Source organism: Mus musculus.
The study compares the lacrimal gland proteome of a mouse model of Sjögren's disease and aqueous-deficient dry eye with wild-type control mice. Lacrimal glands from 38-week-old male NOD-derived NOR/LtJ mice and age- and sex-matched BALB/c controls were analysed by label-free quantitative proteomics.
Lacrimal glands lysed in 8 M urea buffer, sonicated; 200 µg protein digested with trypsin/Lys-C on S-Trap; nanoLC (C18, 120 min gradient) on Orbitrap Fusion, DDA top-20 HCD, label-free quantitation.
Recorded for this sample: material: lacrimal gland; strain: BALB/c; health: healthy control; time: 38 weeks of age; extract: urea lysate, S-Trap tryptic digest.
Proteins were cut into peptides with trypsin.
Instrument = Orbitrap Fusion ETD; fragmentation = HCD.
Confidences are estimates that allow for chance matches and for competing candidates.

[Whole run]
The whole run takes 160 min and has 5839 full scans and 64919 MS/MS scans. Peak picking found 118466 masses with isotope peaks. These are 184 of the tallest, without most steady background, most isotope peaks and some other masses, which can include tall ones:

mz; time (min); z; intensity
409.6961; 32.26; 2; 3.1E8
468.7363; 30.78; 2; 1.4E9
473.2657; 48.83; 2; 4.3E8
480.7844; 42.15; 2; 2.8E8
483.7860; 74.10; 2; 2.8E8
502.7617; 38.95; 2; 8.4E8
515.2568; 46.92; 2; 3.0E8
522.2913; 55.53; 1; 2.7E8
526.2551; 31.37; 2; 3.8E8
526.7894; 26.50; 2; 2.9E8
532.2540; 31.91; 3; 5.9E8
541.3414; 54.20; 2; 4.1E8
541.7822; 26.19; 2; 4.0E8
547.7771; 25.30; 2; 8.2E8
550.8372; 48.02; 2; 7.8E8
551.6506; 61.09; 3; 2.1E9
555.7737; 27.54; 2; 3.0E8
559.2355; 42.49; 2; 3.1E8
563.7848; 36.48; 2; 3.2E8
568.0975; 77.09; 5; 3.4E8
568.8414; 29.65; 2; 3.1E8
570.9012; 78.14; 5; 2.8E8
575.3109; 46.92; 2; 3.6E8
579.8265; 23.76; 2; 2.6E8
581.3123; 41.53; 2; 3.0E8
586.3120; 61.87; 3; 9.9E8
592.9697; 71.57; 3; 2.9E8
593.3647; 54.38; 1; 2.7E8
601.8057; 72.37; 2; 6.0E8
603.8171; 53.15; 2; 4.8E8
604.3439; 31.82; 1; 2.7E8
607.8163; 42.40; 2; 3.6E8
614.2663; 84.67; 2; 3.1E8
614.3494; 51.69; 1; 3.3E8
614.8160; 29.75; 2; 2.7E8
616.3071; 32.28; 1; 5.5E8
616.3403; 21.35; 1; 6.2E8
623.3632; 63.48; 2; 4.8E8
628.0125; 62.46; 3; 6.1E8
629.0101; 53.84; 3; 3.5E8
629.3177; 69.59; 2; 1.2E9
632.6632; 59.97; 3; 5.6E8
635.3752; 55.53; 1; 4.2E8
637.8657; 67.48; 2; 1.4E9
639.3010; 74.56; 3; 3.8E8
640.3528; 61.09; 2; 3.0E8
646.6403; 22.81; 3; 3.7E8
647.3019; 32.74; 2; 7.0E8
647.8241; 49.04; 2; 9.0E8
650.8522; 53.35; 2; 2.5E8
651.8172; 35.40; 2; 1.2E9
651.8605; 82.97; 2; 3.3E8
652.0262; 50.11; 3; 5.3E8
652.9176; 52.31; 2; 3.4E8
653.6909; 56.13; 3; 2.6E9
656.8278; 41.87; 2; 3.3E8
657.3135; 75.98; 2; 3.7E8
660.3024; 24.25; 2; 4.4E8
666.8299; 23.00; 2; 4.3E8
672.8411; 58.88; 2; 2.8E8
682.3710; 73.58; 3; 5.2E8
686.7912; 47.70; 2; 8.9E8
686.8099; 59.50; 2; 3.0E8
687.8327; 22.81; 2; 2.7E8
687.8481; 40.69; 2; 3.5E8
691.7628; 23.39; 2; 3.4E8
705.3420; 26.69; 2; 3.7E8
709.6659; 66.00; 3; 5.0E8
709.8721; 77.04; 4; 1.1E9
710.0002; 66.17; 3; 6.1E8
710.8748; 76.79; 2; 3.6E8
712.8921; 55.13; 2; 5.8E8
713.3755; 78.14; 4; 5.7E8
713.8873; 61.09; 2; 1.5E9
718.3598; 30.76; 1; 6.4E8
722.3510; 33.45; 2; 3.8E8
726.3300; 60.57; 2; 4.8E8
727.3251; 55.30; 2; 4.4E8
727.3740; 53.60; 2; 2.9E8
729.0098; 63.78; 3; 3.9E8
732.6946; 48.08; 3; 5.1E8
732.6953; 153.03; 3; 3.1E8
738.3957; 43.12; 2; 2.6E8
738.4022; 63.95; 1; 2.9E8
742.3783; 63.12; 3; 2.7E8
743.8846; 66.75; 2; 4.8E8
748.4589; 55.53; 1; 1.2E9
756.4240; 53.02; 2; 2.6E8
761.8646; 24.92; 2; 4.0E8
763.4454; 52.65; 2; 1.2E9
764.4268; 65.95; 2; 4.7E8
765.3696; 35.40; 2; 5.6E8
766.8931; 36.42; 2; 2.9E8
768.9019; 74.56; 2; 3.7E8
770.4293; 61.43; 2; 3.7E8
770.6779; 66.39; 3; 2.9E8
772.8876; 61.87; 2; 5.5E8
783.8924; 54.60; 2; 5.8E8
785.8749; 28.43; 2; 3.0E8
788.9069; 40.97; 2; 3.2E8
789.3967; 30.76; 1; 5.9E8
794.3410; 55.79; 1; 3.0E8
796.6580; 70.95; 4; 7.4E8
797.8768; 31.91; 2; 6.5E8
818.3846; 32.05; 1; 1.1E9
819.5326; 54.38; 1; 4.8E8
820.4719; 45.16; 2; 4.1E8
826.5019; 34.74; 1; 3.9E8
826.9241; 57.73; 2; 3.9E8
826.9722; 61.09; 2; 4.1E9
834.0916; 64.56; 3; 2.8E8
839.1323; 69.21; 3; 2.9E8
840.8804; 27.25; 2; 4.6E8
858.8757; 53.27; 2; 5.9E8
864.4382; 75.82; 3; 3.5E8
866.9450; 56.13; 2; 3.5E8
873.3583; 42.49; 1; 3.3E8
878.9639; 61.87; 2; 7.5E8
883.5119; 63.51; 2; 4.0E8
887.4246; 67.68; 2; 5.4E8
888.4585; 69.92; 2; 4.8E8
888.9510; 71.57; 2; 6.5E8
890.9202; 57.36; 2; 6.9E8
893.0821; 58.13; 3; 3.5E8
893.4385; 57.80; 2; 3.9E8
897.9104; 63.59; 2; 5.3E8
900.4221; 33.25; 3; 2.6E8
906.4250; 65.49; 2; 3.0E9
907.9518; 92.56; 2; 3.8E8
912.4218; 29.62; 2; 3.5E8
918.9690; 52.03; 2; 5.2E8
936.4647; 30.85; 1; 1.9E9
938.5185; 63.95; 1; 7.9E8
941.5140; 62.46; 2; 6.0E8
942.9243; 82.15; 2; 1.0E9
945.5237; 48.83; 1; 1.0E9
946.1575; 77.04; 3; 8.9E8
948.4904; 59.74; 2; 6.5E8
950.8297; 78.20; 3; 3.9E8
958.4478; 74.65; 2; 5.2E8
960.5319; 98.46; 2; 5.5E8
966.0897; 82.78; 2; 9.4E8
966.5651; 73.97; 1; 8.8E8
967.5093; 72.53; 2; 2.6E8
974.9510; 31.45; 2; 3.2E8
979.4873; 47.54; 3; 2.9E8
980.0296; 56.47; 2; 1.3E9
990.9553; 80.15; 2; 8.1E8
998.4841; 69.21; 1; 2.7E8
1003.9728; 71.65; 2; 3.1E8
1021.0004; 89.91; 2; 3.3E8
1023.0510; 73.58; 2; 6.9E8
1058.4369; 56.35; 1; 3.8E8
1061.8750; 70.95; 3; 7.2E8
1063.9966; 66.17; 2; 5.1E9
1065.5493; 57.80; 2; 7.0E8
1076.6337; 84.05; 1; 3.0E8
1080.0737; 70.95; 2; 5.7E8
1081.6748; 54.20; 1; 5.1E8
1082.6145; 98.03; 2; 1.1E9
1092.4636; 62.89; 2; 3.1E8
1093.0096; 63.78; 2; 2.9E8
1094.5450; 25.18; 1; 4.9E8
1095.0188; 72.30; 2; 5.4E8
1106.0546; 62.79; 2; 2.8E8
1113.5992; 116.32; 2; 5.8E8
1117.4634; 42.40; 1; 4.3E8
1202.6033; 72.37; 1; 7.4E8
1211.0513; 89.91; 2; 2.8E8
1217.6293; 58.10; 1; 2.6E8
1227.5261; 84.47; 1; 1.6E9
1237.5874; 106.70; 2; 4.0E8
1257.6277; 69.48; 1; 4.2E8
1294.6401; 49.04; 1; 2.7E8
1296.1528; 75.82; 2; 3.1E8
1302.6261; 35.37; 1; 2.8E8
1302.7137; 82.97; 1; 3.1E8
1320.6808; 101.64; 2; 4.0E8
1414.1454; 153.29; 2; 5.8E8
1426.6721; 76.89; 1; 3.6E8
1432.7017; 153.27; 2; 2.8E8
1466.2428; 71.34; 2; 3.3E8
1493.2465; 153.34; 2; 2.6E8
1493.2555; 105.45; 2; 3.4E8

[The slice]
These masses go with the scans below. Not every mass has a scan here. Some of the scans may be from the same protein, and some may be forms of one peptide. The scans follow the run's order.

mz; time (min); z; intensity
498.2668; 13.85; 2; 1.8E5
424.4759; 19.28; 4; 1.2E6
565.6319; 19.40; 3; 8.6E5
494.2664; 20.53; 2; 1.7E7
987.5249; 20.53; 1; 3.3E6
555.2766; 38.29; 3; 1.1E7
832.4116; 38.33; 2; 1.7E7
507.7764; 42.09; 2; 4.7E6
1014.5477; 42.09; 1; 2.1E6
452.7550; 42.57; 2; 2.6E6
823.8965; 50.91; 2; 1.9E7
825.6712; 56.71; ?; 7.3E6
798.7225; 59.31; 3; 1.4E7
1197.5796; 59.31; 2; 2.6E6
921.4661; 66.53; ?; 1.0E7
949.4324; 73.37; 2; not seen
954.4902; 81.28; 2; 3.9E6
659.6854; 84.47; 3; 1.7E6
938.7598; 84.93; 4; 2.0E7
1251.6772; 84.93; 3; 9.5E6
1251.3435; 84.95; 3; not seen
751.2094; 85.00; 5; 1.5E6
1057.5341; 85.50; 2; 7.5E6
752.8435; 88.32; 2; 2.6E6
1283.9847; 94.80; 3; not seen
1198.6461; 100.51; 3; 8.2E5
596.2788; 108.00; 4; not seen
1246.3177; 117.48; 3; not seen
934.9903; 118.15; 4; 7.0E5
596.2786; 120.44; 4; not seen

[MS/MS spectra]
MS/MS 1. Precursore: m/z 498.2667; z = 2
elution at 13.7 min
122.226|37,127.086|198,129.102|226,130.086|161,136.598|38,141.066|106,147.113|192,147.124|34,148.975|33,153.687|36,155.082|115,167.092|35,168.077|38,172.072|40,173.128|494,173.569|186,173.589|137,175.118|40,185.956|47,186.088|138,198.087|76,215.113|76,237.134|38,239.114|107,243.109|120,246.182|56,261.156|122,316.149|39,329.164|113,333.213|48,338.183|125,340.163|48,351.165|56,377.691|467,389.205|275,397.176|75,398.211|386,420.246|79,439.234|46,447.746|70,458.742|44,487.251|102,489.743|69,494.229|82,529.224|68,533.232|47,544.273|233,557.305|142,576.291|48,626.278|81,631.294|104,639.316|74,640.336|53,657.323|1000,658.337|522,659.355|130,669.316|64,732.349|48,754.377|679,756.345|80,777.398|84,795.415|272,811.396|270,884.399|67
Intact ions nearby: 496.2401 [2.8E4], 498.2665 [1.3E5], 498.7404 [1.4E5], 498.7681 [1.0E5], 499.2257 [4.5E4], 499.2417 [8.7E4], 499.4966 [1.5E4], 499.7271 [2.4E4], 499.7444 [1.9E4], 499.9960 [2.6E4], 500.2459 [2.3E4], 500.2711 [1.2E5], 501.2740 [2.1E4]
ID: TVHTHSSVK
P(correct): 0.99
From: Aminoacyl tRNA synthase complex-interacting multifunctional protein 2 (Aimp2, Q8R010)
Interpreted peaks: y1 at 147.11 | y2 at 246.18 | y3 at 333.21 | y4 at 420.25 | y5 at 557.31 | y7 at 795.42 | y7++ at 398.21 | y8++ at 447.75 | b3 at 338.18 | b4 at 439.23 | b5 at 576.29 | y1-H2O at 129.10 | y1-NH3 at 130.09 | y6-H2O at 640.34 | y7-H2O at 777.40 | y7-H2O++ at 389.21 | b7-H2O at 732.35 | a2 at 173.13

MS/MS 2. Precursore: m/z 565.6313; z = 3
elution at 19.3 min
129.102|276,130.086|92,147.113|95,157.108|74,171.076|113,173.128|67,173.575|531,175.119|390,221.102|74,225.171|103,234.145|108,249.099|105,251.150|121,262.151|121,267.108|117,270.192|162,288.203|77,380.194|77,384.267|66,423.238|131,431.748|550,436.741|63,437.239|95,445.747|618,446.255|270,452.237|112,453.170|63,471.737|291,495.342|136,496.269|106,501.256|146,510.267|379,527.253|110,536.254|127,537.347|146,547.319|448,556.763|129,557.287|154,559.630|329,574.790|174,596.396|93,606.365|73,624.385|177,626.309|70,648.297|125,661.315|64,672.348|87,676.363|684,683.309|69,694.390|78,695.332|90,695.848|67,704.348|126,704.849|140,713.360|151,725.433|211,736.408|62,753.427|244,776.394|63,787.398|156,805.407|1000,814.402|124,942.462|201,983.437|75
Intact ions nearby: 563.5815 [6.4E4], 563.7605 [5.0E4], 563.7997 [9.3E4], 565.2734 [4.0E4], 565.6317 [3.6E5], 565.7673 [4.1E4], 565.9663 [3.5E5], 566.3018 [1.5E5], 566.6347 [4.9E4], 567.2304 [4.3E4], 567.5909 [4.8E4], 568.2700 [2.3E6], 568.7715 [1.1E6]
ID: RLPKEEHEETSAIR
P(correct): 0.99
From: SEC24 homolog D, COPII coat complex component (Sec24d, Q6NXL1)
Interpreted peaks: y1 at 175.12 | y2 at 288.20 | y5 at 547.32 | y6 at 676.36 | y7 at 805.41 | y8 at 942.46 | y8++ at 471.74 | y9++ at 536.25 | y12++ at 713.36 | b2 at 270.19 | b4 at 495.34 | b5 at 624.39 | b6 at 753.43 | b7++ at 445.75 | b8++ at 510.27 | b9++ at 574.79 | b12++ at 704.35 | y1-H2O at 157.11 | y7-H2O at 787.40 | y9-H2O++ at 527.25 | b6-NH3 at 736.41 | b7-H2O++ at 436.74 | b8-H2O++ at 501.26 | a6 at 725.43 | precursor-H2O+++ at 559.63 | int EH-H2O at 249.10 | int EH at 267.11 | b12++ M+1 at 704.85

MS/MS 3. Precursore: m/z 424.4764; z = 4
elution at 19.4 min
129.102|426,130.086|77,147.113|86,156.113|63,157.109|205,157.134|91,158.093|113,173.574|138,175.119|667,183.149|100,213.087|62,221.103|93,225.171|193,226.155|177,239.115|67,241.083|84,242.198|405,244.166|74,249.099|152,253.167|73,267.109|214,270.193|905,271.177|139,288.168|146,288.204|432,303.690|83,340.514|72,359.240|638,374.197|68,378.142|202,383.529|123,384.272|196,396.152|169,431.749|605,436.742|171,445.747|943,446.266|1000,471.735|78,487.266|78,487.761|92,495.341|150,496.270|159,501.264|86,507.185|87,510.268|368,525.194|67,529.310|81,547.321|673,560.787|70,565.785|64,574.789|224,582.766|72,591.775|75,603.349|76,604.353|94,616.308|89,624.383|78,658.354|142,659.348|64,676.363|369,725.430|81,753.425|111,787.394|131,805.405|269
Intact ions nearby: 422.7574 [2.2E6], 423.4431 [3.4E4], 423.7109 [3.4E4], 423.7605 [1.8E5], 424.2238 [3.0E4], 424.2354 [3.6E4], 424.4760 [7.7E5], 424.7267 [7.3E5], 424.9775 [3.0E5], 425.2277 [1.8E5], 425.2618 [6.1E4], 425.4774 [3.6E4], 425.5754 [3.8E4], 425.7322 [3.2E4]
The same neutral mass as scan 2, in a different charge state and at about the same time. Shared peaks include scan 2's b8++, b9++, y1, y2, y5, y6, y7 and y8++.
ID: RLPKEEHEETSAIR
P(correct): 0.99
From: SEC24 homolog D, COPII coat complex component (Sec24d, Q6NXL1)
Interpreted peaks: y1 at 175.12 | y2 at 288.20 | y3 at 359.24 | y5 at 547.32 | y6 at 676.36 | y7 at 805.41 | y8++ at 471.74 | b2 at 270.19 | b4 at 495.34 | b5 at 624.38 | b6 at 753.43 | b7++ at 445.75 | b8++ at 510.27 | b8+++ at 340.51 | b9++ at 574.79 | b9+++ at 383.53 | y1-H2O at 157.11 | y1-NH3 at 158.09 | y2-NH3 at 271.18 | y5-H2O at 529.31 | y6-H2O at 658.35 | y7-H2O at 787.39 | y10-H2O++ at 591.78 | b2-NH3 at 253.17 | b5-H2O++ at 303.69 | b7-H2O++ at 436.74 | b8-H2O++ at 501.26 | b9-H2O++ at 565.79 | b10-H2O++ at 616.31 | a2 at 242.20 | a6 at 725.43 | int PK at 226.16 | int EH-CO at 239.12 | int EH-H2O at 249.10 | int EH at 267.11 | int EEH-H2O at 378.14 | int EEH at 396.15 | int EEHE at 525.19

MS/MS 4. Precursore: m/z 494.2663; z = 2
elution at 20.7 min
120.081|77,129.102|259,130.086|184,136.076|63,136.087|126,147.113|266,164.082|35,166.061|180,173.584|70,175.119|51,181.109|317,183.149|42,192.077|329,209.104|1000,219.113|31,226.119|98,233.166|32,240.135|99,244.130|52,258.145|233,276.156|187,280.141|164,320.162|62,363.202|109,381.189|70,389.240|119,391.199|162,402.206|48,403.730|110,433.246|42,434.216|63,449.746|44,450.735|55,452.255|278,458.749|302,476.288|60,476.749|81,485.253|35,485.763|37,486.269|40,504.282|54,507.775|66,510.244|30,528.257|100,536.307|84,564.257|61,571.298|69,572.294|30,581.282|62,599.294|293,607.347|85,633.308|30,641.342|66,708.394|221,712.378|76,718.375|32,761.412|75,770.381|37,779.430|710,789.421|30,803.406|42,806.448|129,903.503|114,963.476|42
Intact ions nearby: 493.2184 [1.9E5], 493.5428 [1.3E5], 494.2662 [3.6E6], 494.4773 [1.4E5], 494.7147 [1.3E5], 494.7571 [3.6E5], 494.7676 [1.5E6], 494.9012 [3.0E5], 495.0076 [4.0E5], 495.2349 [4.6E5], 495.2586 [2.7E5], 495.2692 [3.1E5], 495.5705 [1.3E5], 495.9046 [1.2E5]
ID: AHATAFIEK
P(correct): 0.99
From: ABPA3 (Scgb1b3, J3QJY4)
Interpreted peaks: y1 at 147.11 | y2 at 276.16 | y3 at 389.24 | y4 at 536.31 | y5 at 607.35 | y6 at 708.39 | y7 at 779.43 | y8++ at 458.75 | b2 at 209.10 | b3 at 280.14 | b4 at 381.19 | b6 at 599.29 | b7 at 712.38 | y1-H2O at 129.10 | y1-NH3 at 130.09 | y2-H2O at 258.15 | y8-H2O++ at 449.75 | b5-H2O at 434.22 | b6-H2O at 581.28 | a2 at 181.11 | a6 at 571.30 | int AF at 219.11 | int ATA-H2O at 226.12 | int ATA at 244.13 | int TAF at 320.16 | int ATAF at 391.20 | int TAFI at 433.25 | Imm-F at 120.08

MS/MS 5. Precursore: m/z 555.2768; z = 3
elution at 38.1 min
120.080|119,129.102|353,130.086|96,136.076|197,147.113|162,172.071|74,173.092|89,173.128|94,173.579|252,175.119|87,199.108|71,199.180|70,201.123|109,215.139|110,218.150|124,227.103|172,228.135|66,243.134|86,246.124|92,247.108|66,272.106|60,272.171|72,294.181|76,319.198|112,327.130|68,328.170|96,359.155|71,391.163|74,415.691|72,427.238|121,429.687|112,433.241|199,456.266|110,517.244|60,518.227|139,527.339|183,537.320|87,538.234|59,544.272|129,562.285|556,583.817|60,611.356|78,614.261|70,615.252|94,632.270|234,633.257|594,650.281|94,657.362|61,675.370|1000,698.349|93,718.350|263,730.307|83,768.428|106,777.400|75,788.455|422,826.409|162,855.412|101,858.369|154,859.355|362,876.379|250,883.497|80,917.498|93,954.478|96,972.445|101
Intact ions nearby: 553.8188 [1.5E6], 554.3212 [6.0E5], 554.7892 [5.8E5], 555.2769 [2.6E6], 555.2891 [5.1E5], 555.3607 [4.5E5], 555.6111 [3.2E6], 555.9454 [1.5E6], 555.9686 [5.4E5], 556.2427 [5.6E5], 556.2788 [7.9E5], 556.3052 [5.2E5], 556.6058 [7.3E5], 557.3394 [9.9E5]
ID: QYKDDPEILENTAK
P(correct): 0.99
From: ABPA3 (Scgb1b3, J3QJY4)
Interpreted peaks: y1 at 147.11 | y2 at 218.15 | y3 at 319.20 | y4 at 433.24 | y5 at 562.29 | y6 at 675.37 | y7 at 788.46 | y8 at 917.50 | b5 at 650.28 | b7 at 876.38 | y1-H2O at 129.10 | y1-NH3 at 130.09 | y2-NH3 at 201.12 | y5-H2O at 544.27 | y6-H2O at 657.36 | b4-H2O at 517.24 | b4-NH3 at 518.23 | b5-H2O at 632.27 | b5-NH3 at 633.26 | b6-NH3 at 730.31 | b7-H2O at 858.37 | b7-NH3 at 859.36 | b7-H2O++ at 429.69 | b8-NH3 at 972.45 | int TA at 173.09 | int PE-CO at 199.11 | int EI-CO at 215.14 | int PE at 227.10 | int EI at 243.13 | int KDD at 359.16 | Imm-Y at 136.08

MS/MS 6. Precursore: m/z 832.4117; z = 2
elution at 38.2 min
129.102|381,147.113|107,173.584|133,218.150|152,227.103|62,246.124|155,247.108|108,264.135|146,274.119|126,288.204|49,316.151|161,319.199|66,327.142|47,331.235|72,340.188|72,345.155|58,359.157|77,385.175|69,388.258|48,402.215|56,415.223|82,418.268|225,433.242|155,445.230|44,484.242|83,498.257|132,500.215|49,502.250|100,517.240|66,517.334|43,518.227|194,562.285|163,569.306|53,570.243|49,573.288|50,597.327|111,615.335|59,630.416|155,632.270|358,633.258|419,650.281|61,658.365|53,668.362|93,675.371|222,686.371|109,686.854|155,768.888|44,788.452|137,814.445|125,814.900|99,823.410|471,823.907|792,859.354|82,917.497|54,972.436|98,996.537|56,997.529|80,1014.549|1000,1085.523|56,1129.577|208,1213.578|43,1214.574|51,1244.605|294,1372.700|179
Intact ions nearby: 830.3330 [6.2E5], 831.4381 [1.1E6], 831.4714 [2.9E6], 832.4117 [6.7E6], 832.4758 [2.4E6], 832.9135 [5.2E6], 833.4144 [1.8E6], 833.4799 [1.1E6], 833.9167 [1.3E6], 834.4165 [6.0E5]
The same neutral mass as scan 5, in a different charge state and at about the same time. The peaks in common include scan 5's y1, y2, y3, y4, y5, y6, y7 and y8.
ID: QYKDDPEILENTAK
P(correct): 0.99
From: ABPA3 (Scgb1b3, J3QJY4)
Interpreted peaks: y1 at 147.11 | y2 at 218.15 | y3 at 319.20 | y4 at 433.24 | y5 at 562.29 | y6 at 675.37 | y7 at 788.45 | y8 at 917.50 | y9 at 1014.55 | y10 at 1129.58 | y11 at 1244.61 | y12 at 1372.70 | y12++ at 686.85 | b5 at 650.28 | y1-H2O at 129.10 | y9-H2O at 996.54 | y9-NH3 at 997.53 | b2-H2O at 274.12 | b3-H2O at 402.22 | b4-H2O at 517.24 | b4-NH3 at 518.23 | b5-H2O at 632.27 | b5-NH3 at 633.26 | b7-NH3 at 859.35 | b8-NH3 at 972.44 | b9-NH3 at 1085.52 | b10-H2O at 1213.58 | a2 at 264.14 | precursor-H2O++ at 823.41 | precursor-NH3++ at 823.91 | int PE at 227.10 | int PEI at 340.19 | int KDD at 359.16 | b10-H2O M+1 at 1214.57

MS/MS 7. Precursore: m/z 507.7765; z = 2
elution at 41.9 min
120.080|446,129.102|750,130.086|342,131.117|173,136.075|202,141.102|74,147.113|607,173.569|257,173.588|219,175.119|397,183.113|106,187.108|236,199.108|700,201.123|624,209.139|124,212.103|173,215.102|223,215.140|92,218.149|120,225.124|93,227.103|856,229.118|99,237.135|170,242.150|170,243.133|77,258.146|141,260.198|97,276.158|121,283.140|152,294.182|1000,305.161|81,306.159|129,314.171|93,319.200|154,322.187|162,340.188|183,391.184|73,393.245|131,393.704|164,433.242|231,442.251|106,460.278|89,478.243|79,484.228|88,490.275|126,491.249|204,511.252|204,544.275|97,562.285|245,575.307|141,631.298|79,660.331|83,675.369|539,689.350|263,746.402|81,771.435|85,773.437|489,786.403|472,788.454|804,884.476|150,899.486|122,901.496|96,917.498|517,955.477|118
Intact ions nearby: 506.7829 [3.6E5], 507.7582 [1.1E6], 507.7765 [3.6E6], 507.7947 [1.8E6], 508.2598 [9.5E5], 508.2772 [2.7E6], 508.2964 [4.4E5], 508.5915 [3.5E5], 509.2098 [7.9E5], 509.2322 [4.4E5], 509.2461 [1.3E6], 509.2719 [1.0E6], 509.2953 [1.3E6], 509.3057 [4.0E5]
Relative to scan 5, this peptide measures about 649.27 Da lighter. Shared peaks include scan 5's y1, y2, y3, y4, y5, y6, y7 and y8. Moved by the same mass: that scan's b7 to 227.10 (b2 here).
ID: PEILENTAK
P(correct): 0.99
From: ABPA3 (Scgb1b3, J3QJY4)
Interpreted peaks: y1 at 147.11 | y2 at 218.15 | y3 at 319.20 | y4 at 433.24 | y5 at 562.29 | y6 at 675.37 | y7 at 788.45 | y8 at 917.50 | b2 at 227.10 | b3 at 340.19 | y1-H2O at 129.10 | y1-NH3 at 130.09 | y2-NH3 at 201.12 | y5-H2O at 544.28 | y8-H2O at 899.49 | a2 at 199.11 | int EI-CO at 215.14 | int EI-H2O at 225.12 | int EI at 243.13

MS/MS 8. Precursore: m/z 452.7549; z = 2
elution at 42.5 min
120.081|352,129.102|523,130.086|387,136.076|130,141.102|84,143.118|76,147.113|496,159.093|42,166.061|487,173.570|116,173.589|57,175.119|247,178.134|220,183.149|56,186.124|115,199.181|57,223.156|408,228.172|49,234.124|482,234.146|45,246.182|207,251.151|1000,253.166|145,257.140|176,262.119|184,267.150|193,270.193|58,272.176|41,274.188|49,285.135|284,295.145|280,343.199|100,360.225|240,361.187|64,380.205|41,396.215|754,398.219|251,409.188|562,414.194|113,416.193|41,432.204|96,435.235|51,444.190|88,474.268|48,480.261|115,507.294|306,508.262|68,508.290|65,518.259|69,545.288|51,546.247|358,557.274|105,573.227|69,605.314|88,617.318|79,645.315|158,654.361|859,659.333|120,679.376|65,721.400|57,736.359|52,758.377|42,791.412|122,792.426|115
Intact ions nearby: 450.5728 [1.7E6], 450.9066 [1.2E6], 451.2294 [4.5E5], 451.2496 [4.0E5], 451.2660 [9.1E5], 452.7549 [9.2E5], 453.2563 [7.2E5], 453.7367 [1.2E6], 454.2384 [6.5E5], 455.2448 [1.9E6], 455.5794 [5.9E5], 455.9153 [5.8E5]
ID: LHFFNVK
P(correct): 0.99
From: SEC24 homolog D, COPII coat complex component (Sec24d, Q6NXL1)
Interpreted peaks: y1 at 147.11 | y2 at 246.18 | y3 at 360.23 | y4 at 507.29 | y5 at 654.36 | y6++ at 396.22 | b2 at 251.15 | b3 at 398.22 | b4 at 545.29 | b5 at 659.33 | y1-H2O at 129.10 | y1-NH3 at 130.09 | y2-H2O at 228.17 | y3-NH3 at 343.20 | b3-H2O at 380.21 | a2 at 223.16 | int FN-CO at 234.12 | int HF-CO at 257.14 | int FN at 262.12 | int FF-CO at 267.15 | int HF at 285.14 | int FF at 295.15 | int FNV at 361.19 | int FFN at 409.19 | int HFF at 432.20 | int HFFN at 546.25 | Imm-F at 120.08

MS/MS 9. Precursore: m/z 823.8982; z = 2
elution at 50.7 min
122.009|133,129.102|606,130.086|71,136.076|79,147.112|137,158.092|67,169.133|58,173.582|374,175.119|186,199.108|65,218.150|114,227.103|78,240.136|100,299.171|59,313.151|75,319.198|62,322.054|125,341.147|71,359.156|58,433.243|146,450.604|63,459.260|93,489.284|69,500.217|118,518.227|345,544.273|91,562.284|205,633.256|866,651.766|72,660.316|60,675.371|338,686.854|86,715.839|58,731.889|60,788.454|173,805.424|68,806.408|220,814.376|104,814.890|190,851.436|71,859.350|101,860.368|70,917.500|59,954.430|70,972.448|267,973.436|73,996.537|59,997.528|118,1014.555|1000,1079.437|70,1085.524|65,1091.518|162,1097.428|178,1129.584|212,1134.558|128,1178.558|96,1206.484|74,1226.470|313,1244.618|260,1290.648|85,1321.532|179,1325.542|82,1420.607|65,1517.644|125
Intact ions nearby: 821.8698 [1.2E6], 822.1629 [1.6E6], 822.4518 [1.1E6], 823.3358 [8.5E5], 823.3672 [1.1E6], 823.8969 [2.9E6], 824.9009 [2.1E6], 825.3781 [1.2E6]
Compared with scan 5, the neutral mass is about 17.03 Da lighter. Shared peaks include scan 5's y1, y2, y3, y4, y5, y6, y7 and y8. Moved by the same mass: that scan's b5 to 633.26, b7 to 859.35.
ID: [-17.0265]-QYKDDPEILENTAK
P(correct): 0.99
From: ABPA3 (Scgb1b3, J3QJY4)
Interpreted peaks: y1 at 147.11 | y2 at 218.15 | y3 at 319.20 | y4 at 433.24 | y5 at 562.28 | y6 at 675.37 | y7 at 788.45 | y8 at 917.50 | y8++ at 459.26 | y9 at 1014.56 | y10 at 1129.58 | y11 at 1244.62 | y12++ at 686.85 | b4 at 518.23 | b5 at 633.26 | b7 at 859.35 | b8 at 972.45 | b9 at 1085.52 | y1-H2O at 129.10 | y1-NH3 at 130.09 | y5-H2O at 544.27 | y9-H2O at 996.54 | y9-NH3 at 997.53 | b4-H2O at 500.22 | b8-H2O at 954.43 | precursor-H2O++ at 814.89 | int PE-CO at 199.11 | int PE at 227.10 | int KDD at 359.16 | Imm-Y at 136.08

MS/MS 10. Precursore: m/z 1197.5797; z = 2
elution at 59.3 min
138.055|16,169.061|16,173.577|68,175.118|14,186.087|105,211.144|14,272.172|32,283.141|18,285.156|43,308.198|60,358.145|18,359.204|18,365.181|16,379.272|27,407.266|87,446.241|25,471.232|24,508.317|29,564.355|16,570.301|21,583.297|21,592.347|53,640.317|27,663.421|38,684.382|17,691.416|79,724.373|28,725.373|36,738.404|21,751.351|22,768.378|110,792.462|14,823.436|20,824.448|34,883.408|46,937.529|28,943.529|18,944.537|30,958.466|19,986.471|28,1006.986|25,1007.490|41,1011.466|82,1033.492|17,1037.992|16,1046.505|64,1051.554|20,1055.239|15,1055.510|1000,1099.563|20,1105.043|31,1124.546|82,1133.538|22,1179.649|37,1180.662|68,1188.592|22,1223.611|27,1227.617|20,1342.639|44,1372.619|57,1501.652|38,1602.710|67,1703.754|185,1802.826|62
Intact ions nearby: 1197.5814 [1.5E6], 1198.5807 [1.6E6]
ID: GQVPPLVTTEC[+45.9877]VIQDQGHSSPR
P(correct): 0.99
From: SEC24 homolog D, COPII coat complex component (Sec24d, Q6NXL1)
Interpreted peaks: y1 at 175.12 | y2 at 272.17 | y3 at 359.20 | y4 at 446.24 | y5 at 583.30 | y6 at 640.32 | y7 at 768.38 | y8 at 883.41 | y9 at 1011.47 | y10 at 1124.55 | y11 at 1223.61 | y12 at 1372.62 | y13 at 1501.65 | y14 at 1602.71 | y15 at 1703.75 | y16 at 1802.83 | y17++ at 958.47 | y18++ at 1006.99 | y19++ at 1055.51 | y20++ at 1105.04 | b2 at 186.09 | b3 at 285.16 | b6 at 592.35 | b7 at 691.42 | b8 at 792.46 | y7-NH3 at 751.35 | y19-H2O++ at 1046.51 | b2-NH3 at 169.06 | b4-NH3 at 365.18 | a6 at 564.36 | a7 at 663.42 | precursor-H2O++ at 1188.59 | int PL at 211.14 | int PPL at 308.20 | int VPPL at 407.27 | int PPLVT at 508.32 | y18++ M+1 at 1007.49

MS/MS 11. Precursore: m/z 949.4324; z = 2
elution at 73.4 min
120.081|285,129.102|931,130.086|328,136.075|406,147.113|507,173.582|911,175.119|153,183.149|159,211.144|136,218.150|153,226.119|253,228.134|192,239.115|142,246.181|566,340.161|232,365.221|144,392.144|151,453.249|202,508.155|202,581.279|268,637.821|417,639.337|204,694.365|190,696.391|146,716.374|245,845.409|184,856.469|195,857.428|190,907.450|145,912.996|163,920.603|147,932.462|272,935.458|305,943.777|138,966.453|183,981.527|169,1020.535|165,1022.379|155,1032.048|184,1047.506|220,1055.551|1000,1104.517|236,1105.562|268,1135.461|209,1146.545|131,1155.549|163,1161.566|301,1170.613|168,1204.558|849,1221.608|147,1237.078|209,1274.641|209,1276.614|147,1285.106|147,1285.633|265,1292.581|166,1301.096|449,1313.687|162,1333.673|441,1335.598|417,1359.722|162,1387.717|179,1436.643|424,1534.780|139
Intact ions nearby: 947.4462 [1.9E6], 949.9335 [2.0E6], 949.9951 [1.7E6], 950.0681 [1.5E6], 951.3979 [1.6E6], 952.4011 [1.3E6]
ID: FSVQTMC[+45.9877]PIEGEGNIAR
P(correct): 0.90
From: Aminoacyl tRNA synthase complex-interacting multifunctional protein 2 (Aimp2, Q8R010)
Interpreted peaks: y1 at 175.12 | y7 at 716.37 | y8 at 845.41 | y10 at 1055.55 | y11 at 1204.56 | y12 at 1335.60 | y13 at 1436.64 | Imm-F at 120.08

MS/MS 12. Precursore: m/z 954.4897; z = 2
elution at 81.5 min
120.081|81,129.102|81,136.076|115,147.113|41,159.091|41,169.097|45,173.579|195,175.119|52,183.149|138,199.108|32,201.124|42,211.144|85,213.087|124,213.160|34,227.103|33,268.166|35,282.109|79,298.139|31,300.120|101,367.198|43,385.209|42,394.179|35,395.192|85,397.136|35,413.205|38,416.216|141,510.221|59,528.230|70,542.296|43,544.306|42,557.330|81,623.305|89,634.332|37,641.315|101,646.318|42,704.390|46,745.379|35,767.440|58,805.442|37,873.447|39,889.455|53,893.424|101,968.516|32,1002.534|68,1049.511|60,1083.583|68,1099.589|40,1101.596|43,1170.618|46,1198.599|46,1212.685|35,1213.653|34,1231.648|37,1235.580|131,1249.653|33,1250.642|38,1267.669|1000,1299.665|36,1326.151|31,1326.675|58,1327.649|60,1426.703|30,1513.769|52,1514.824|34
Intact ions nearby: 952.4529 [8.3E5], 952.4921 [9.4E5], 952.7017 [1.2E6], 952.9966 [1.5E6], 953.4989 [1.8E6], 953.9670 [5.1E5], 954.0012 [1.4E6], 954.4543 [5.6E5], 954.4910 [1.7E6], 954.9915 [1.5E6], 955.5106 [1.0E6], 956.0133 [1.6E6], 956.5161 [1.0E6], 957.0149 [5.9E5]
ID: LDPDSIPSPIQVIENDR
P(correct): 0.98
From: SEC24 homolog D, COPII coat complex component (Sec24d, Q6NXL1)
Interpreted peaks: y1 at 175.12 | y5 at 646.32 | y6 at 745.38 | y7 at 873.45 | y9 at 1083.58 | y9++ at 542.30 | y10 at 1170.62 | y11 at 1267.67 | y11++ at 634.33 | b5 at 528.23 | b6 at 641.32 | y8-H2O at 968.52 | y11-H2O at 1249.65 | y11-NH3 at 1250.64 | b5-H2O at 510.22 | b6-H2O at 623.31 | a2 at 201.12 | int PDS-H2O at 282.11 | int PDS at 300.12 | int SIPS at 385.21 | int PDSI at 413.21

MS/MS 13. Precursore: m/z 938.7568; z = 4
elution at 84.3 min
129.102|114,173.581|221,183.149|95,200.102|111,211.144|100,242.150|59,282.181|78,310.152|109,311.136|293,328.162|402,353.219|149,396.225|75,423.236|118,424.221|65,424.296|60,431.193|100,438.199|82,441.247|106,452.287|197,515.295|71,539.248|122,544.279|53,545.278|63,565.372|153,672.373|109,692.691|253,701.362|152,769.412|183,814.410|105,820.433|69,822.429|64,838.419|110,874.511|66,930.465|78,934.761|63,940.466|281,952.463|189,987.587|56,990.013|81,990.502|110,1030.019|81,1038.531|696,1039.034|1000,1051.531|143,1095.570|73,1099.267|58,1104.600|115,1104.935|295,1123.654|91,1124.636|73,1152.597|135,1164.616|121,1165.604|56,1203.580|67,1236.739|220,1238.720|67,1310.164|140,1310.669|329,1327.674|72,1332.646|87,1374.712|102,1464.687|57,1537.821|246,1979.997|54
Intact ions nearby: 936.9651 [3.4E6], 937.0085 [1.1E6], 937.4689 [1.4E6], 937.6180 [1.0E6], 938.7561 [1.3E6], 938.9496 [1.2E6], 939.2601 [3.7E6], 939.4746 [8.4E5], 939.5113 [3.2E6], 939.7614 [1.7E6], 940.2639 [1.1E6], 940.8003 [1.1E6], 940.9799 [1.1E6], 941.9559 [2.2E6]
ID: QAQIPLAAVIKPFADIPPNETPLYLVNHGESGPVR
P(correct): 0.90
From: SEC24 homolog D, COPII coat complex component (Sec24d, Q6NXL1)
Interpreted peaks: y5 at 515.30 | y7 at 701.36 | y8 at 838.42 | y9 at 952.46 | y10 at 1051.53 | y11 at 1164.62 | y12 at 1327.67 | y14 at 1537.82 | y14++ at 769.41 | y18++ at 990.01 | y19++ at 1038.53 | y19+++ at 692.69 | y21++ at 1152.60 | y24++ at 1310.16 | y31+++ at 1104.60 | b2 at 200.10 | b3 at 328.16 | b4 at 441.25 | y19-NH3++ at 1030.02 | b3-H2O at 310.15 | b3-NH3 at 311.14 | b4-H2O at 423.24 | b4-NH3 at 424.22 | b9-H2O at 874.51 | int IP-CO at 183.15 | int IP at 211.14 | int QI at 242.15 | int PLA at 282.18 | int PLAA at 353.22 | int PFAD at 431.19 | int PPNE at 438.20 | int QIPL at 452.29 | int PPNET at 539.25 | int PFADI at 544.28 | int PLAAVI at 565.37 | y19++ M+1 at 1039.03 | y31+++ M+1 at 1104.94 | y24++ M+1 at 1310.67

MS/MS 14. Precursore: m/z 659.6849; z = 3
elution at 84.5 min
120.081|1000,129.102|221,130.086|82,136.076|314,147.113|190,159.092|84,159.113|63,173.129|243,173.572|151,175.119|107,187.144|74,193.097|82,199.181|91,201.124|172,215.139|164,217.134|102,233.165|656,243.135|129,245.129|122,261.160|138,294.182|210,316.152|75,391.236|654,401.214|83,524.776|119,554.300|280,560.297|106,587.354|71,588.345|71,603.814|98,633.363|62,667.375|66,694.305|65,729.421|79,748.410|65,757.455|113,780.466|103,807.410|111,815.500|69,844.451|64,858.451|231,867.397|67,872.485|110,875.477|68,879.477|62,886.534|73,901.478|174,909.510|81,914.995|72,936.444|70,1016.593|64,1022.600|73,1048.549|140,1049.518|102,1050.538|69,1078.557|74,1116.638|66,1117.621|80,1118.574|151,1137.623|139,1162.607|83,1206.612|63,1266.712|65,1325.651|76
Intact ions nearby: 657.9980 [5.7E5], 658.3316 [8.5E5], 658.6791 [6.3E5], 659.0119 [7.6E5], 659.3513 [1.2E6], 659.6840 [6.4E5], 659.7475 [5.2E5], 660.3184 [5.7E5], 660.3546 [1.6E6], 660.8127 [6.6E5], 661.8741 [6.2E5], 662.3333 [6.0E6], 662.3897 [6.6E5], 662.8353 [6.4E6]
ID: no peptide assigned
Seems to contain ions of: FLGYTEKDLELLYPFK (3+, m/z 659.35): y1 at 147.11 | b2 at 261.16 | y2 at 294.18 | y3 at 391.24 | y4 at 554.30 | y6 at 780.47 | y7 at 909.51 | y9 at 1137.62

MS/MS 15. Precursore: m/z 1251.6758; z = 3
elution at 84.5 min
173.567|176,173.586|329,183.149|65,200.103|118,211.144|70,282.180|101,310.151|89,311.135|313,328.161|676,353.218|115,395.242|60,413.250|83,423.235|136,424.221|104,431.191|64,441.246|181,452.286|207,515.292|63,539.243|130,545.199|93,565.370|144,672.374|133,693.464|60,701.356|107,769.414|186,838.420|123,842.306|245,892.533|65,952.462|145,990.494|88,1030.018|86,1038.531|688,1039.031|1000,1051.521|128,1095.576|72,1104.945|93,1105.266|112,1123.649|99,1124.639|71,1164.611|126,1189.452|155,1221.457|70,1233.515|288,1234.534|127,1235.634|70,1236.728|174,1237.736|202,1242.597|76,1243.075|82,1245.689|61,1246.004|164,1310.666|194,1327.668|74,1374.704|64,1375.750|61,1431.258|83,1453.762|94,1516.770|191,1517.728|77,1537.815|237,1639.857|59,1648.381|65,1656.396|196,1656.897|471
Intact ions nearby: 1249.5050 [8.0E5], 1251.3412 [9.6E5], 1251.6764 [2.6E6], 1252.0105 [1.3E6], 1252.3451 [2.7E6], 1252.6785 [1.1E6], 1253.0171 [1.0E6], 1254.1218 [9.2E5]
Compared with scan 13, the neutral mass is about 1.01 Da heavier. The peaks in common include that scan's y7, y8, y9, y10, y11, y12, y14 and y14++. Moved by the same mass, divided by the ion's charge: that scan's y18++ to 990.49, y19++ to 1039.03, y24++ to 1310.67.
ID: QAQIPLAAVIKPFADIPPN[+0.9840]ETPLYLVNHGESGPVR
P(correct): 0.85
From: SEC24 homolog D, COPII coat complex component (Sec24d, Q6NXL1)
Interpreted peaks: y5 at 515.29 | y7 at 701.36 | y8 at 838.42 | y9 at 952.46 | y10 at 1051.52 | y11 at 1164.61 | y12 at 1327.67 | y14 at 1537.82 | y14++ at 769.41 | y18++ at 990.49 | y19++ at 1039.03 | y20++ at 1095.58 | y24++ at 1310.67 | y25++ at 1374.70 | y26++ at 1431.26 | y31++ at 1656.90 | b2 at 200.10 | b3 at 328.16 | b4 at 441.25 | b9 at 892.53 | y19-H2O++ at 1030.02 | y31-NH3++ at 1648.38 | b3-H2O at 310.15 | b3-NH3 at 311.14 | b4-H2O at 423.24 | b4-NH3 at 424.22 | a4 at 413.25 | precursor-H2O+++ at 1245.69 | precursor-NH3+++ at 1246.00 | int IP-CO at 183.15 | int IP at 211.14 | int PLA at 282.18 | int PLAA at 353.22 | int PFAD at 431.19 | int QIPL at 452.29 | int PLAAVI at 565.37

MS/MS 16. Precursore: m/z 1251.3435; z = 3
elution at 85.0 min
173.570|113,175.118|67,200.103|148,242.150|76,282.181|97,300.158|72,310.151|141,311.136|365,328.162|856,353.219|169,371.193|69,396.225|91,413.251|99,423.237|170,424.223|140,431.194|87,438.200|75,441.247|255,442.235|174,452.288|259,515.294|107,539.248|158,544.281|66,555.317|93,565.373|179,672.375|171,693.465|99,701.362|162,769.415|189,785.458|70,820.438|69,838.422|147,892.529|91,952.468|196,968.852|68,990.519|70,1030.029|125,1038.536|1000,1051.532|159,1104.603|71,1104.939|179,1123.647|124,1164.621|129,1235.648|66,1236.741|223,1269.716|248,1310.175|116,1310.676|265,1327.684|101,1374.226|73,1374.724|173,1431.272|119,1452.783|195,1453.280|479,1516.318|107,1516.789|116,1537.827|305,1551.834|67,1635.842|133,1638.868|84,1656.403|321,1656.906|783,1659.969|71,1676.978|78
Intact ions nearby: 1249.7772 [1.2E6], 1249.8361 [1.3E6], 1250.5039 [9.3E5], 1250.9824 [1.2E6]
The same neutral mass as scan 13, at another charge. The peaks in common include that scan's y9, y10, y11, y12, y14, y14++, y19++ and y24++.
ID: QAQIPLAAVIKPFADIPPNETPLYLVNHGESGPVR
P(correct): 0.99
From: SEC24 homolog D, COPII coat complex component (Sec24d, Q6NXL1)
Interpreted peaks: y1 at 175.12 | y5 at 515.29 | y7 at 701.36 | y8 at 838.42 | y9 at 952.47 | y10 at 1051.53 | y11 at 1164.62 | y12 at 1327.68 | y14 at 1537.83 | y14++ at 769.42 | y15 at 1638.87 | y19++ at 1038.54 | y24++ at 1310.18 | y25++ at 1374.23 | y31++ at 1656.40 | b2 at 200.10 | b3 at 328.16 | b4 at 441.25 | b9 at 892.53 | b16 at 1676.98 | y12-NH3 at 1310.68 | y19-NH3++ at 1030.03 | b3-H2O at 310.15 | b3-NH3 at 311.14 | b4-H2O at 423.24 | b4-NH3 at 424.22 | b16-NH3 at 1659.97 | a4 at 413.25 | int QI at 242.15 | int PLA at 282.18 | int PLAA at 353.22 | int PFAD at 431.19 | int PPNE at 438.20 | int QIPL at 452.29 | int PPNET at 539.25 | int PFADI at 544.28 | int PLAAVI at 565.37 | y25++ M+1 at 1374.72 | y31++ M+1 at 1656.91
Apparently also in the isolation window: AEVAAIYEPPQIGTQNSLELLEDPKAEVVDEIAAK (3+, m/z 1250.98): b3 at 300.16 | b4 at 371.19 | b5 at 442.24 | b6 at 555.32 | y12 at 1269.72

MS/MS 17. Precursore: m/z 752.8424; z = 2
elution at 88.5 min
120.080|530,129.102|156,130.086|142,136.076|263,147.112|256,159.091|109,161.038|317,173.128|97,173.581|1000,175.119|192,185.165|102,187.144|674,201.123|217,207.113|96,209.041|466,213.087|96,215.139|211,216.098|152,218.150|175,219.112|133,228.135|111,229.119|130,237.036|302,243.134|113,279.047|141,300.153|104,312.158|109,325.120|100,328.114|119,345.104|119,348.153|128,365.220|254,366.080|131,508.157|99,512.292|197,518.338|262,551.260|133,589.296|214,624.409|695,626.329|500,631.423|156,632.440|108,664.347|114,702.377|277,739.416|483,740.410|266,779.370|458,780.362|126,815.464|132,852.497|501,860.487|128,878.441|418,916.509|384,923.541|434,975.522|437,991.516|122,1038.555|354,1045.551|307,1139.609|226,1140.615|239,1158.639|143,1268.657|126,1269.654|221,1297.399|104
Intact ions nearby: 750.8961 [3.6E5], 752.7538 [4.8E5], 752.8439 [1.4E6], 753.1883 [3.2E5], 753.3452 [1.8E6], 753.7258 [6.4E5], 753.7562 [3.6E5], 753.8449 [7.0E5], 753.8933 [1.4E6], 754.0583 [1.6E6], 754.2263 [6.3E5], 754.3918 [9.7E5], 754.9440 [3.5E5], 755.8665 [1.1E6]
ID: SC[+45.9877]ETDALINFFAK
P(correct): 0.99
From: SEC24 homolog D, COPII coat complex component (Sec24d, Q6NXL1)
Interpreted peaks: y1 at 147.11 | y2 at 218.15 | y3 at 365.22 | y4 at 512.29 | y5 at 626.33 | y6 at 739.42 | y7 at 852.50 | y8 at 923.54 | y9 at 1038.56 | y10 at 1139.61 | y11 at 1268.66 | b2 at 237.04 | b3 at 366.08 | y1-H2O at 129.10 | y1-NH3 at 130.09 | y2-NH3 at 201.12 | a2 at 209.04 | Imm-F at 120.08 | y10 M+1 at 1140.62

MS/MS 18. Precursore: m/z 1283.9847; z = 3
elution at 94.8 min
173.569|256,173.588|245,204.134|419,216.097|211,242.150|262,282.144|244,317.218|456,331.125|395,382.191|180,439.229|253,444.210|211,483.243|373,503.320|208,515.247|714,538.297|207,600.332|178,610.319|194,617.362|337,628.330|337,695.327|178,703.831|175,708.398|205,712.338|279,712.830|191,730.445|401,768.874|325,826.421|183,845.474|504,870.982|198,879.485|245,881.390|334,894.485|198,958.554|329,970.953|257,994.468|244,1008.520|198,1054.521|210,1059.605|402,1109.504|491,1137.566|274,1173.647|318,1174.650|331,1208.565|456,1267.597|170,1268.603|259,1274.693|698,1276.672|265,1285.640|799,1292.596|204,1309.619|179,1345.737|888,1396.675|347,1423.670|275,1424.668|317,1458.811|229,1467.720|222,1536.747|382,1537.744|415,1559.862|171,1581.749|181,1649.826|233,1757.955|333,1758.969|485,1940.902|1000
ID: MIHTPDADLDVTNILQADEPTTLATNTLDLNSVLGK
P(correct): 0.99
From: Aminoacyl tRNA synthase complex-interacting multifunctional protein 2 (Aimp2, Q8R010)
Interpreted peaks: y2 at 204.13 | y3 at 317.22 | y5 at 503.32 | y6 at 617.36 | y7 at 730.45 | y8 at 845.47 | y9 at 958.55 | y10 at 1059.61 | y11 at 1173.65 | y12 at 1274.69 | y13 at 1345.74 | y14 at 1458.81 | y15 at 1559.86 | y17 at 1757.96 | y17++ at 879.49 | b3 at 382.19 | b4 at 483.24 | b6 at 695.33 | b8 at 881.39 | b9 at 994.47 | b10 at 1109.50 | b11 at 1208.57 | b12 at 1309.62 | b13 at 1423.67 | b13++ at 712.34 | b14 at 1536.75 | b14++ at 768.87 | b15 at 1649.83 | y6-NH3 at 600.33 | y17-NH3++ at 870.98 | int TN at 216.10 | int LQ at 242.15 | int NTLD at 444.21 | y11 M+1 at 1174.65 | b13 M+1 at 1424.67 | b14 M+1 at 1537.74 | y17 M+1 at 1758.97

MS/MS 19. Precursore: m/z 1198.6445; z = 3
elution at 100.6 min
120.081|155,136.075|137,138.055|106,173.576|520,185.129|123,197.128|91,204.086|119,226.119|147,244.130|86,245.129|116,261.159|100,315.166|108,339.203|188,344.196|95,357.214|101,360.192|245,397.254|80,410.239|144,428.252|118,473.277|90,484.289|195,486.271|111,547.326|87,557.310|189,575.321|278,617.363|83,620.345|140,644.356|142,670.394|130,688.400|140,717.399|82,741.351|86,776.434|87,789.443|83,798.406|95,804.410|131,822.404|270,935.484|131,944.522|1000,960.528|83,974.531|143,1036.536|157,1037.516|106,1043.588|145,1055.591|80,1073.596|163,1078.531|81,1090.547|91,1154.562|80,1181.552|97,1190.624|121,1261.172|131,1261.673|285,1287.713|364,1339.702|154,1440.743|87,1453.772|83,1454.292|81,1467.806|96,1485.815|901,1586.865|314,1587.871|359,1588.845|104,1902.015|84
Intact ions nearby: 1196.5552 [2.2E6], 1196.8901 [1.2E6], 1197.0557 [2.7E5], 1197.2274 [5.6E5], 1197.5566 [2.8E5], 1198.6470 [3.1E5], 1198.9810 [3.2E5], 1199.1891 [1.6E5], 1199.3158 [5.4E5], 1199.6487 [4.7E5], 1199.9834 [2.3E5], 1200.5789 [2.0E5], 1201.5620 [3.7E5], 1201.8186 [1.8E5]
ID: LAATAFITQGVPVYLFSDITPTPFVPYTVSHLK
P(correct): 0.99
From: Phosphopentomutase (Pgm2, Q7TSV4)
Interpreted peaks: y3 at 397.25 | y4 at 484.29 | y8 at 944.52 | y9 at 1043.59 | y11 at 1287.71 | y11++ at 644.36 | y13 at 1485.82 | y14 at 1586.87 | y17 at 1902.02 | y22++ at 1261.17 | y26++ at 1453.77 | b2 at 185.13 | b4 at 357.21 | b5 at 428.25 | b6 at 575.32 | b7 at 688.40 | b8 at 789.44 | b10 at 974.53 | b11 at 1073.60 | y13-H2O at 1467.81 | b4-H2O at 339.20 | b5-H2O at 410.24 | b6-H2O at 557.31 | b7-H2O at 670.39 | b11-H2O at 1055.59 | a6 at 547.33 | int VP at 197.13 | int AAT-H2O at 226.12 | int AAT at 244.13 | int PF at 245.13 | int FI at 261.16 | int AATA at 315.17 | int PFV at 344.20 | int PVY at 360.19 | int PVYL at 473.28 | int PVYLF at 620.35 | Imm-F at 120.08 | Imm-Y at 136.08 | y22++ M+1 at 1261.67 | y14 M+1 at 1587.87

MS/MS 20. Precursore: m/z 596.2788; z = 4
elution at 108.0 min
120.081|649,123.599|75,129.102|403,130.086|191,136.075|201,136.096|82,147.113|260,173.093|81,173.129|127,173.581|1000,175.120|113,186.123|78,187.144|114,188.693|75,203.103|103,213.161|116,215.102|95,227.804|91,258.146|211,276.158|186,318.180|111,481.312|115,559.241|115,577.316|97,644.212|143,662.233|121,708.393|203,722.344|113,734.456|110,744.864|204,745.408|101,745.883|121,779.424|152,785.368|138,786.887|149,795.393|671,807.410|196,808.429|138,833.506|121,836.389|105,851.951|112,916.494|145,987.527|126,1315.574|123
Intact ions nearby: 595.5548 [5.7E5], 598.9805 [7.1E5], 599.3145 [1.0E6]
Against scan 4, the neutral mass is about 1394.57 Da heavier. Shared peaks include that scan's y1, y2, y6 and y7.
ID: QC[+45.9877]VDSTLTEEDKAHATAFIEK
P(correct): 0.90
From: ABPA3 (Scgb1b3, J3QJY4)
Interpreted peaks: y1 at 147.11 | y2 at 276.16 | y6 at 708.39 | y7 at 779.42 | y8 at 916.49 | y9 at 987.53 | y13++ at 744.86 | y14++ at 795.39 | y15++ at 851.95 | y1-H2O at 129.10 | y1-NH3 at 130.09 | y2-H2O at 258.15 | y14-NH3++ at 786.89 | b6-H2O at 662.23 | int AT at 173.09 | int VD at 215.10 | Imm-F at 120.08

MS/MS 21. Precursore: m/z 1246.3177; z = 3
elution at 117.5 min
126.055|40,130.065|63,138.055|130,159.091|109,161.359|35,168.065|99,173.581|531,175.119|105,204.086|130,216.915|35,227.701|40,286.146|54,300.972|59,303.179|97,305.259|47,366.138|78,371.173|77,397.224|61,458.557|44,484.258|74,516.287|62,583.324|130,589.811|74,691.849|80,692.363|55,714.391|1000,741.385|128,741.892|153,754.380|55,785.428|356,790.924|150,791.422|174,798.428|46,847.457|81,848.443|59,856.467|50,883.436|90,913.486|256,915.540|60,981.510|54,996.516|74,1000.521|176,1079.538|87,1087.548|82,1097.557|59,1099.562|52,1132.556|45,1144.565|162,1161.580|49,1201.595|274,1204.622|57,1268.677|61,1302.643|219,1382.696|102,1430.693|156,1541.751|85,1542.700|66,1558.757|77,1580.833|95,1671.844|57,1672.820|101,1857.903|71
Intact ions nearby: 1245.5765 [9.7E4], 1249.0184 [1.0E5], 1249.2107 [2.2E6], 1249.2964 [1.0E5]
ID: SPWLVGNELTVADVVLWSVLQQTGGSSGAAPTNVQR
P(correct): 0.99
From: Aminoacyl tRNA synthase complex-interacting multifunctional protein 2 (Aimp2, Q8R010)
Interpreted peaks: y1 at 175.12 | y2 at 303.18 | y4 at 516.29 | y6 at 714.39 | y7 at 785.43 | y8 at 856.47 | y9 at 913.49 | y10 at 1000.52 | y11 at 1087.55 | y12 at 1144.57 | y13 at 1201.60 | y14 at 1302.64 | y15 at 1430.69 | y16 at 1558.76 | y17 at 1671.84 | b3 at 371.17 | b4 at 484.26 | b5 at 583.32 | b8 at 883.44 | b9 at 996.52 | b10 at 1097.56 | b13 at 1382.70 | b15 at 1580.83 | int PWL at 397.22 | Imm-W at 159.09

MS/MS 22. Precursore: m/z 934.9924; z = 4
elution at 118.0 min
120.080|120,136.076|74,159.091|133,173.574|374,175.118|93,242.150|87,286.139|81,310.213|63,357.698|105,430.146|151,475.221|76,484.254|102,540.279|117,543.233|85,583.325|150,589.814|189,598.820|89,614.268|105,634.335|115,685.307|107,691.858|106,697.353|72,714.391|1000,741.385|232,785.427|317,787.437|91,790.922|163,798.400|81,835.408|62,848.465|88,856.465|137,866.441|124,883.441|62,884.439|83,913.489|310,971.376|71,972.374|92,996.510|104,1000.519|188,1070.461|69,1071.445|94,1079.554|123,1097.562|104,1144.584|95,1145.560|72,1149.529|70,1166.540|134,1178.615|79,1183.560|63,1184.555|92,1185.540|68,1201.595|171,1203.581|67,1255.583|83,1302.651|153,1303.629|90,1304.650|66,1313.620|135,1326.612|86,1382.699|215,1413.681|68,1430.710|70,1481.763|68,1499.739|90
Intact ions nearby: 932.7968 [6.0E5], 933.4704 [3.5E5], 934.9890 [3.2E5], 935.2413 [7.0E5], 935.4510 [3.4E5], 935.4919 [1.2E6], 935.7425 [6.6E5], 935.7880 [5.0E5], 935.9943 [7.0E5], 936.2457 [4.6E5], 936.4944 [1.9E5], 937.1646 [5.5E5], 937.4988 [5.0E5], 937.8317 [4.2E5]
The same neutral mass as scan 21, in a different charge state and at about the same time. Shared peaks include that scan's y7, y8, y9, y10, y12, y13, y14 and y15.
ID: SPWLVGNELTVADVVLWSVLQQTGGSSGAAPTNVQR
P(correct): 0.90
From: Aminoacyl tRNA synthase complex-interacting multifunctional protein 2 (Aimp2, Q8R010)
Interpreted peaks: y1 at 175.12 | y6 at 714.39 | y6++ at 357.70 | y7 at 785.43 | y8 at 856.47 | y9 at 913.49 | y10 at 1000.52 | y12 at 1144.58 | y13 at 1201.60 | y14 at 1302.65 | y15 at 1430.71 | b4 at 484.25 | b5 at 583.33 | b8 at 883.44 | b9 at 996.51 | b10 at 1097.56 | b13 at 1382.70 | b14 at 1481.76 | y6-NH3 at 697.35 | y13-NH3 at 1184.56 | y15-NH3 at 1413.68 | b10-H2O at 1079.55 | b11-H2O at 1178.62 | int LQ at 242.15 | int VAD at 286.14 | int PTNVQ at 540.28 | Imm-W at 159.09

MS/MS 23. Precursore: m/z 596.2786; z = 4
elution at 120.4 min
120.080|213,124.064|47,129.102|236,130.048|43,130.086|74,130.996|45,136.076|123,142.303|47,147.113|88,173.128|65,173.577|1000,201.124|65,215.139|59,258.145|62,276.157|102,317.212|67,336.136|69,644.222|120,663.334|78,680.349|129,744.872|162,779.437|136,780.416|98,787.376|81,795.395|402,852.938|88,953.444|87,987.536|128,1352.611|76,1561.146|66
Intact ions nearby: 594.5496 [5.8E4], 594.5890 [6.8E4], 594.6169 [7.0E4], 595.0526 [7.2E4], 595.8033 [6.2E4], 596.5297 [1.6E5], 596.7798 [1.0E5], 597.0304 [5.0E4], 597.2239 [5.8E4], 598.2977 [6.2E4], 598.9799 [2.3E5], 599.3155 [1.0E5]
Same precursor as scan 20, but 12 min later. The peaks in common include scan 20's y1, y2, y7, y9, y13++ and y14++.
ID: QC[+45.9877]VDSTLTEEDKAHATAFIEK
P(correct): 0.90
From: ABPA3 (Scgb1b3, J3QJY4)
Interpreted peaks: y1 at 147.11 | y2 at 276.16 | y7 at 779.44 | y9 at 987.54 | y12++ at 680.35 | y13++ at 744.87 | y14++ at 795.40 | y1-H2O at 129.10 | y1-NH3 at 130.09 | y2-H2O at 258.15 | Imm-F at 120.08

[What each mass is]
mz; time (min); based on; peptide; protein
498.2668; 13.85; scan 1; TVHTHSSVK; Aimp2
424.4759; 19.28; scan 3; RLPKEEHEETSAIR; Sec24d
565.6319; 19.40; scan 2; RLPKEEHEETSAIR; Sec24d
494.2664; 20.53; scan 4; AHATAFIEK; Scgb1b3
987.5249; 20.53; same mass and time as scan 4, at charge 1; AHATAFIEK; Scgb1b3
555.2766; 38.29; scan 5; QYKDDPEILENTAK; Scgb1b3
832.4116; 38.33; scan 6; QYKDDPEILENTAK; Scgb1b3
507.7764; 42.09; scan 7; PEILENTAK; Scgb1b3
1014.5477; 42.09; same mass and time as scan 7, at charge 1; PEILENTAK; Scgb1b3
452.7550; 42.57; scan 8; LHFFNVK; Sec24d
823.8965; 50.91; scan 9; [-17.0265]-QYKDDPEILENTAK; Scgb1b3
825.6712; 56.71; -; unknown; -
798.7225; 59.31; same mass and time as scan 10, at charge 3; GQVPPLVTTEC[+45.9877]VIQDQGHSSPR; Sec24d
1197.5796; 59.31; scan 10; GQVPPLVTTEC[+45.9877]VIQDQGHSSPR; Sec24d
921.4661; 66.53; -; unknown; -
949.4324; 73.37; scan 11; FSVQTMC[+45.9877]PIEGEGNIAR; Aimp2
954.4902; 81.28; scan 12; LDPDSIPSPIQVIENDR; Sec24d
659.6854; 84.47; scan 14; unknown; -
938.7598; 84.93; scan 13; QAQIPLAAVIKPFADIPPNETPLYLVNHGESGPVR; Sec24d
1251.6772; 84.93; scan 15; QAQIPLAAVIKPFADIPPN[+0.9840]ETPLYLVNHGESGPVR; Sec24d
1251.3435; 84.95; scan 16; QAQIPLAAVIKPFADIPPNETPLYLVNHGESGPVR; Sec24d
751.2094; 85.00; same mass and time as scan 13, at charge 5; QAQIPLAAVIKPFADIPPNETPLYLVNHGESGPVR; Sec24d
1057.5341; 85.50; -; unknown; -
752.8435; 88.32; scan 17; SC[+45.9877]ETDALINFFAK; Sec24d
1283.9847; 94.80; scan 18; MIHTPDADLDVTNILQADEPTTLATNTLDLNSVLGK; Aimp2
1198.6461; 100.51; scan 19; LAATAFITQGVPVYLFSDITPTPFVPYTVSHLK; Pgm2
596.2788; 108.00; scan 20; QC[+45.9877]VDSTLTEEDKAHATAFIEK; Scgb1b3
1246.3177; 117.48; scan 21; SPWLVGNELTVADVVLWSVLQQTGGSSGAAPTNVQR; Aimp2
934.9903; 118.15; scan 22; SPWLVGNELTVADVVLWSVLQQTGGSSGAAPTNVQR; Aimp2
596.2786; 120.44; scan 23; QC[+45.9877]VDSTLTEEDKAHATAFIEK; Scgb1b3

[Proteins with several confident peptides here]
- Scans 1, 11, 18, 21 and 22: 4 peptides of Aminoacyl tRNA synthase complex-interacting multifunctional protein 2 (Aimp2, Q8R010). These scans cover residues 79-114, 151-159, 199-215 and 266-301 of its 320 residues.
- Scans 2, 3, 8, 10, 12, 13, 15, 16 and 17: 6 peptides of SEC24 homolog D, COPII coat complex component (Sec24d, Q6NXL1). These scans cover residues 259-275, 289-310, 328-362, 471-484, 494-500 and 779-791 of its 1032 residues.
- Scans 4, 5, 6, 7, 9, 20 and 23: 4 peptides of ABPA3 (Scgb1b3, J3QJY4). These scans cover residues 50-63 and 66-86 of its 93 residues.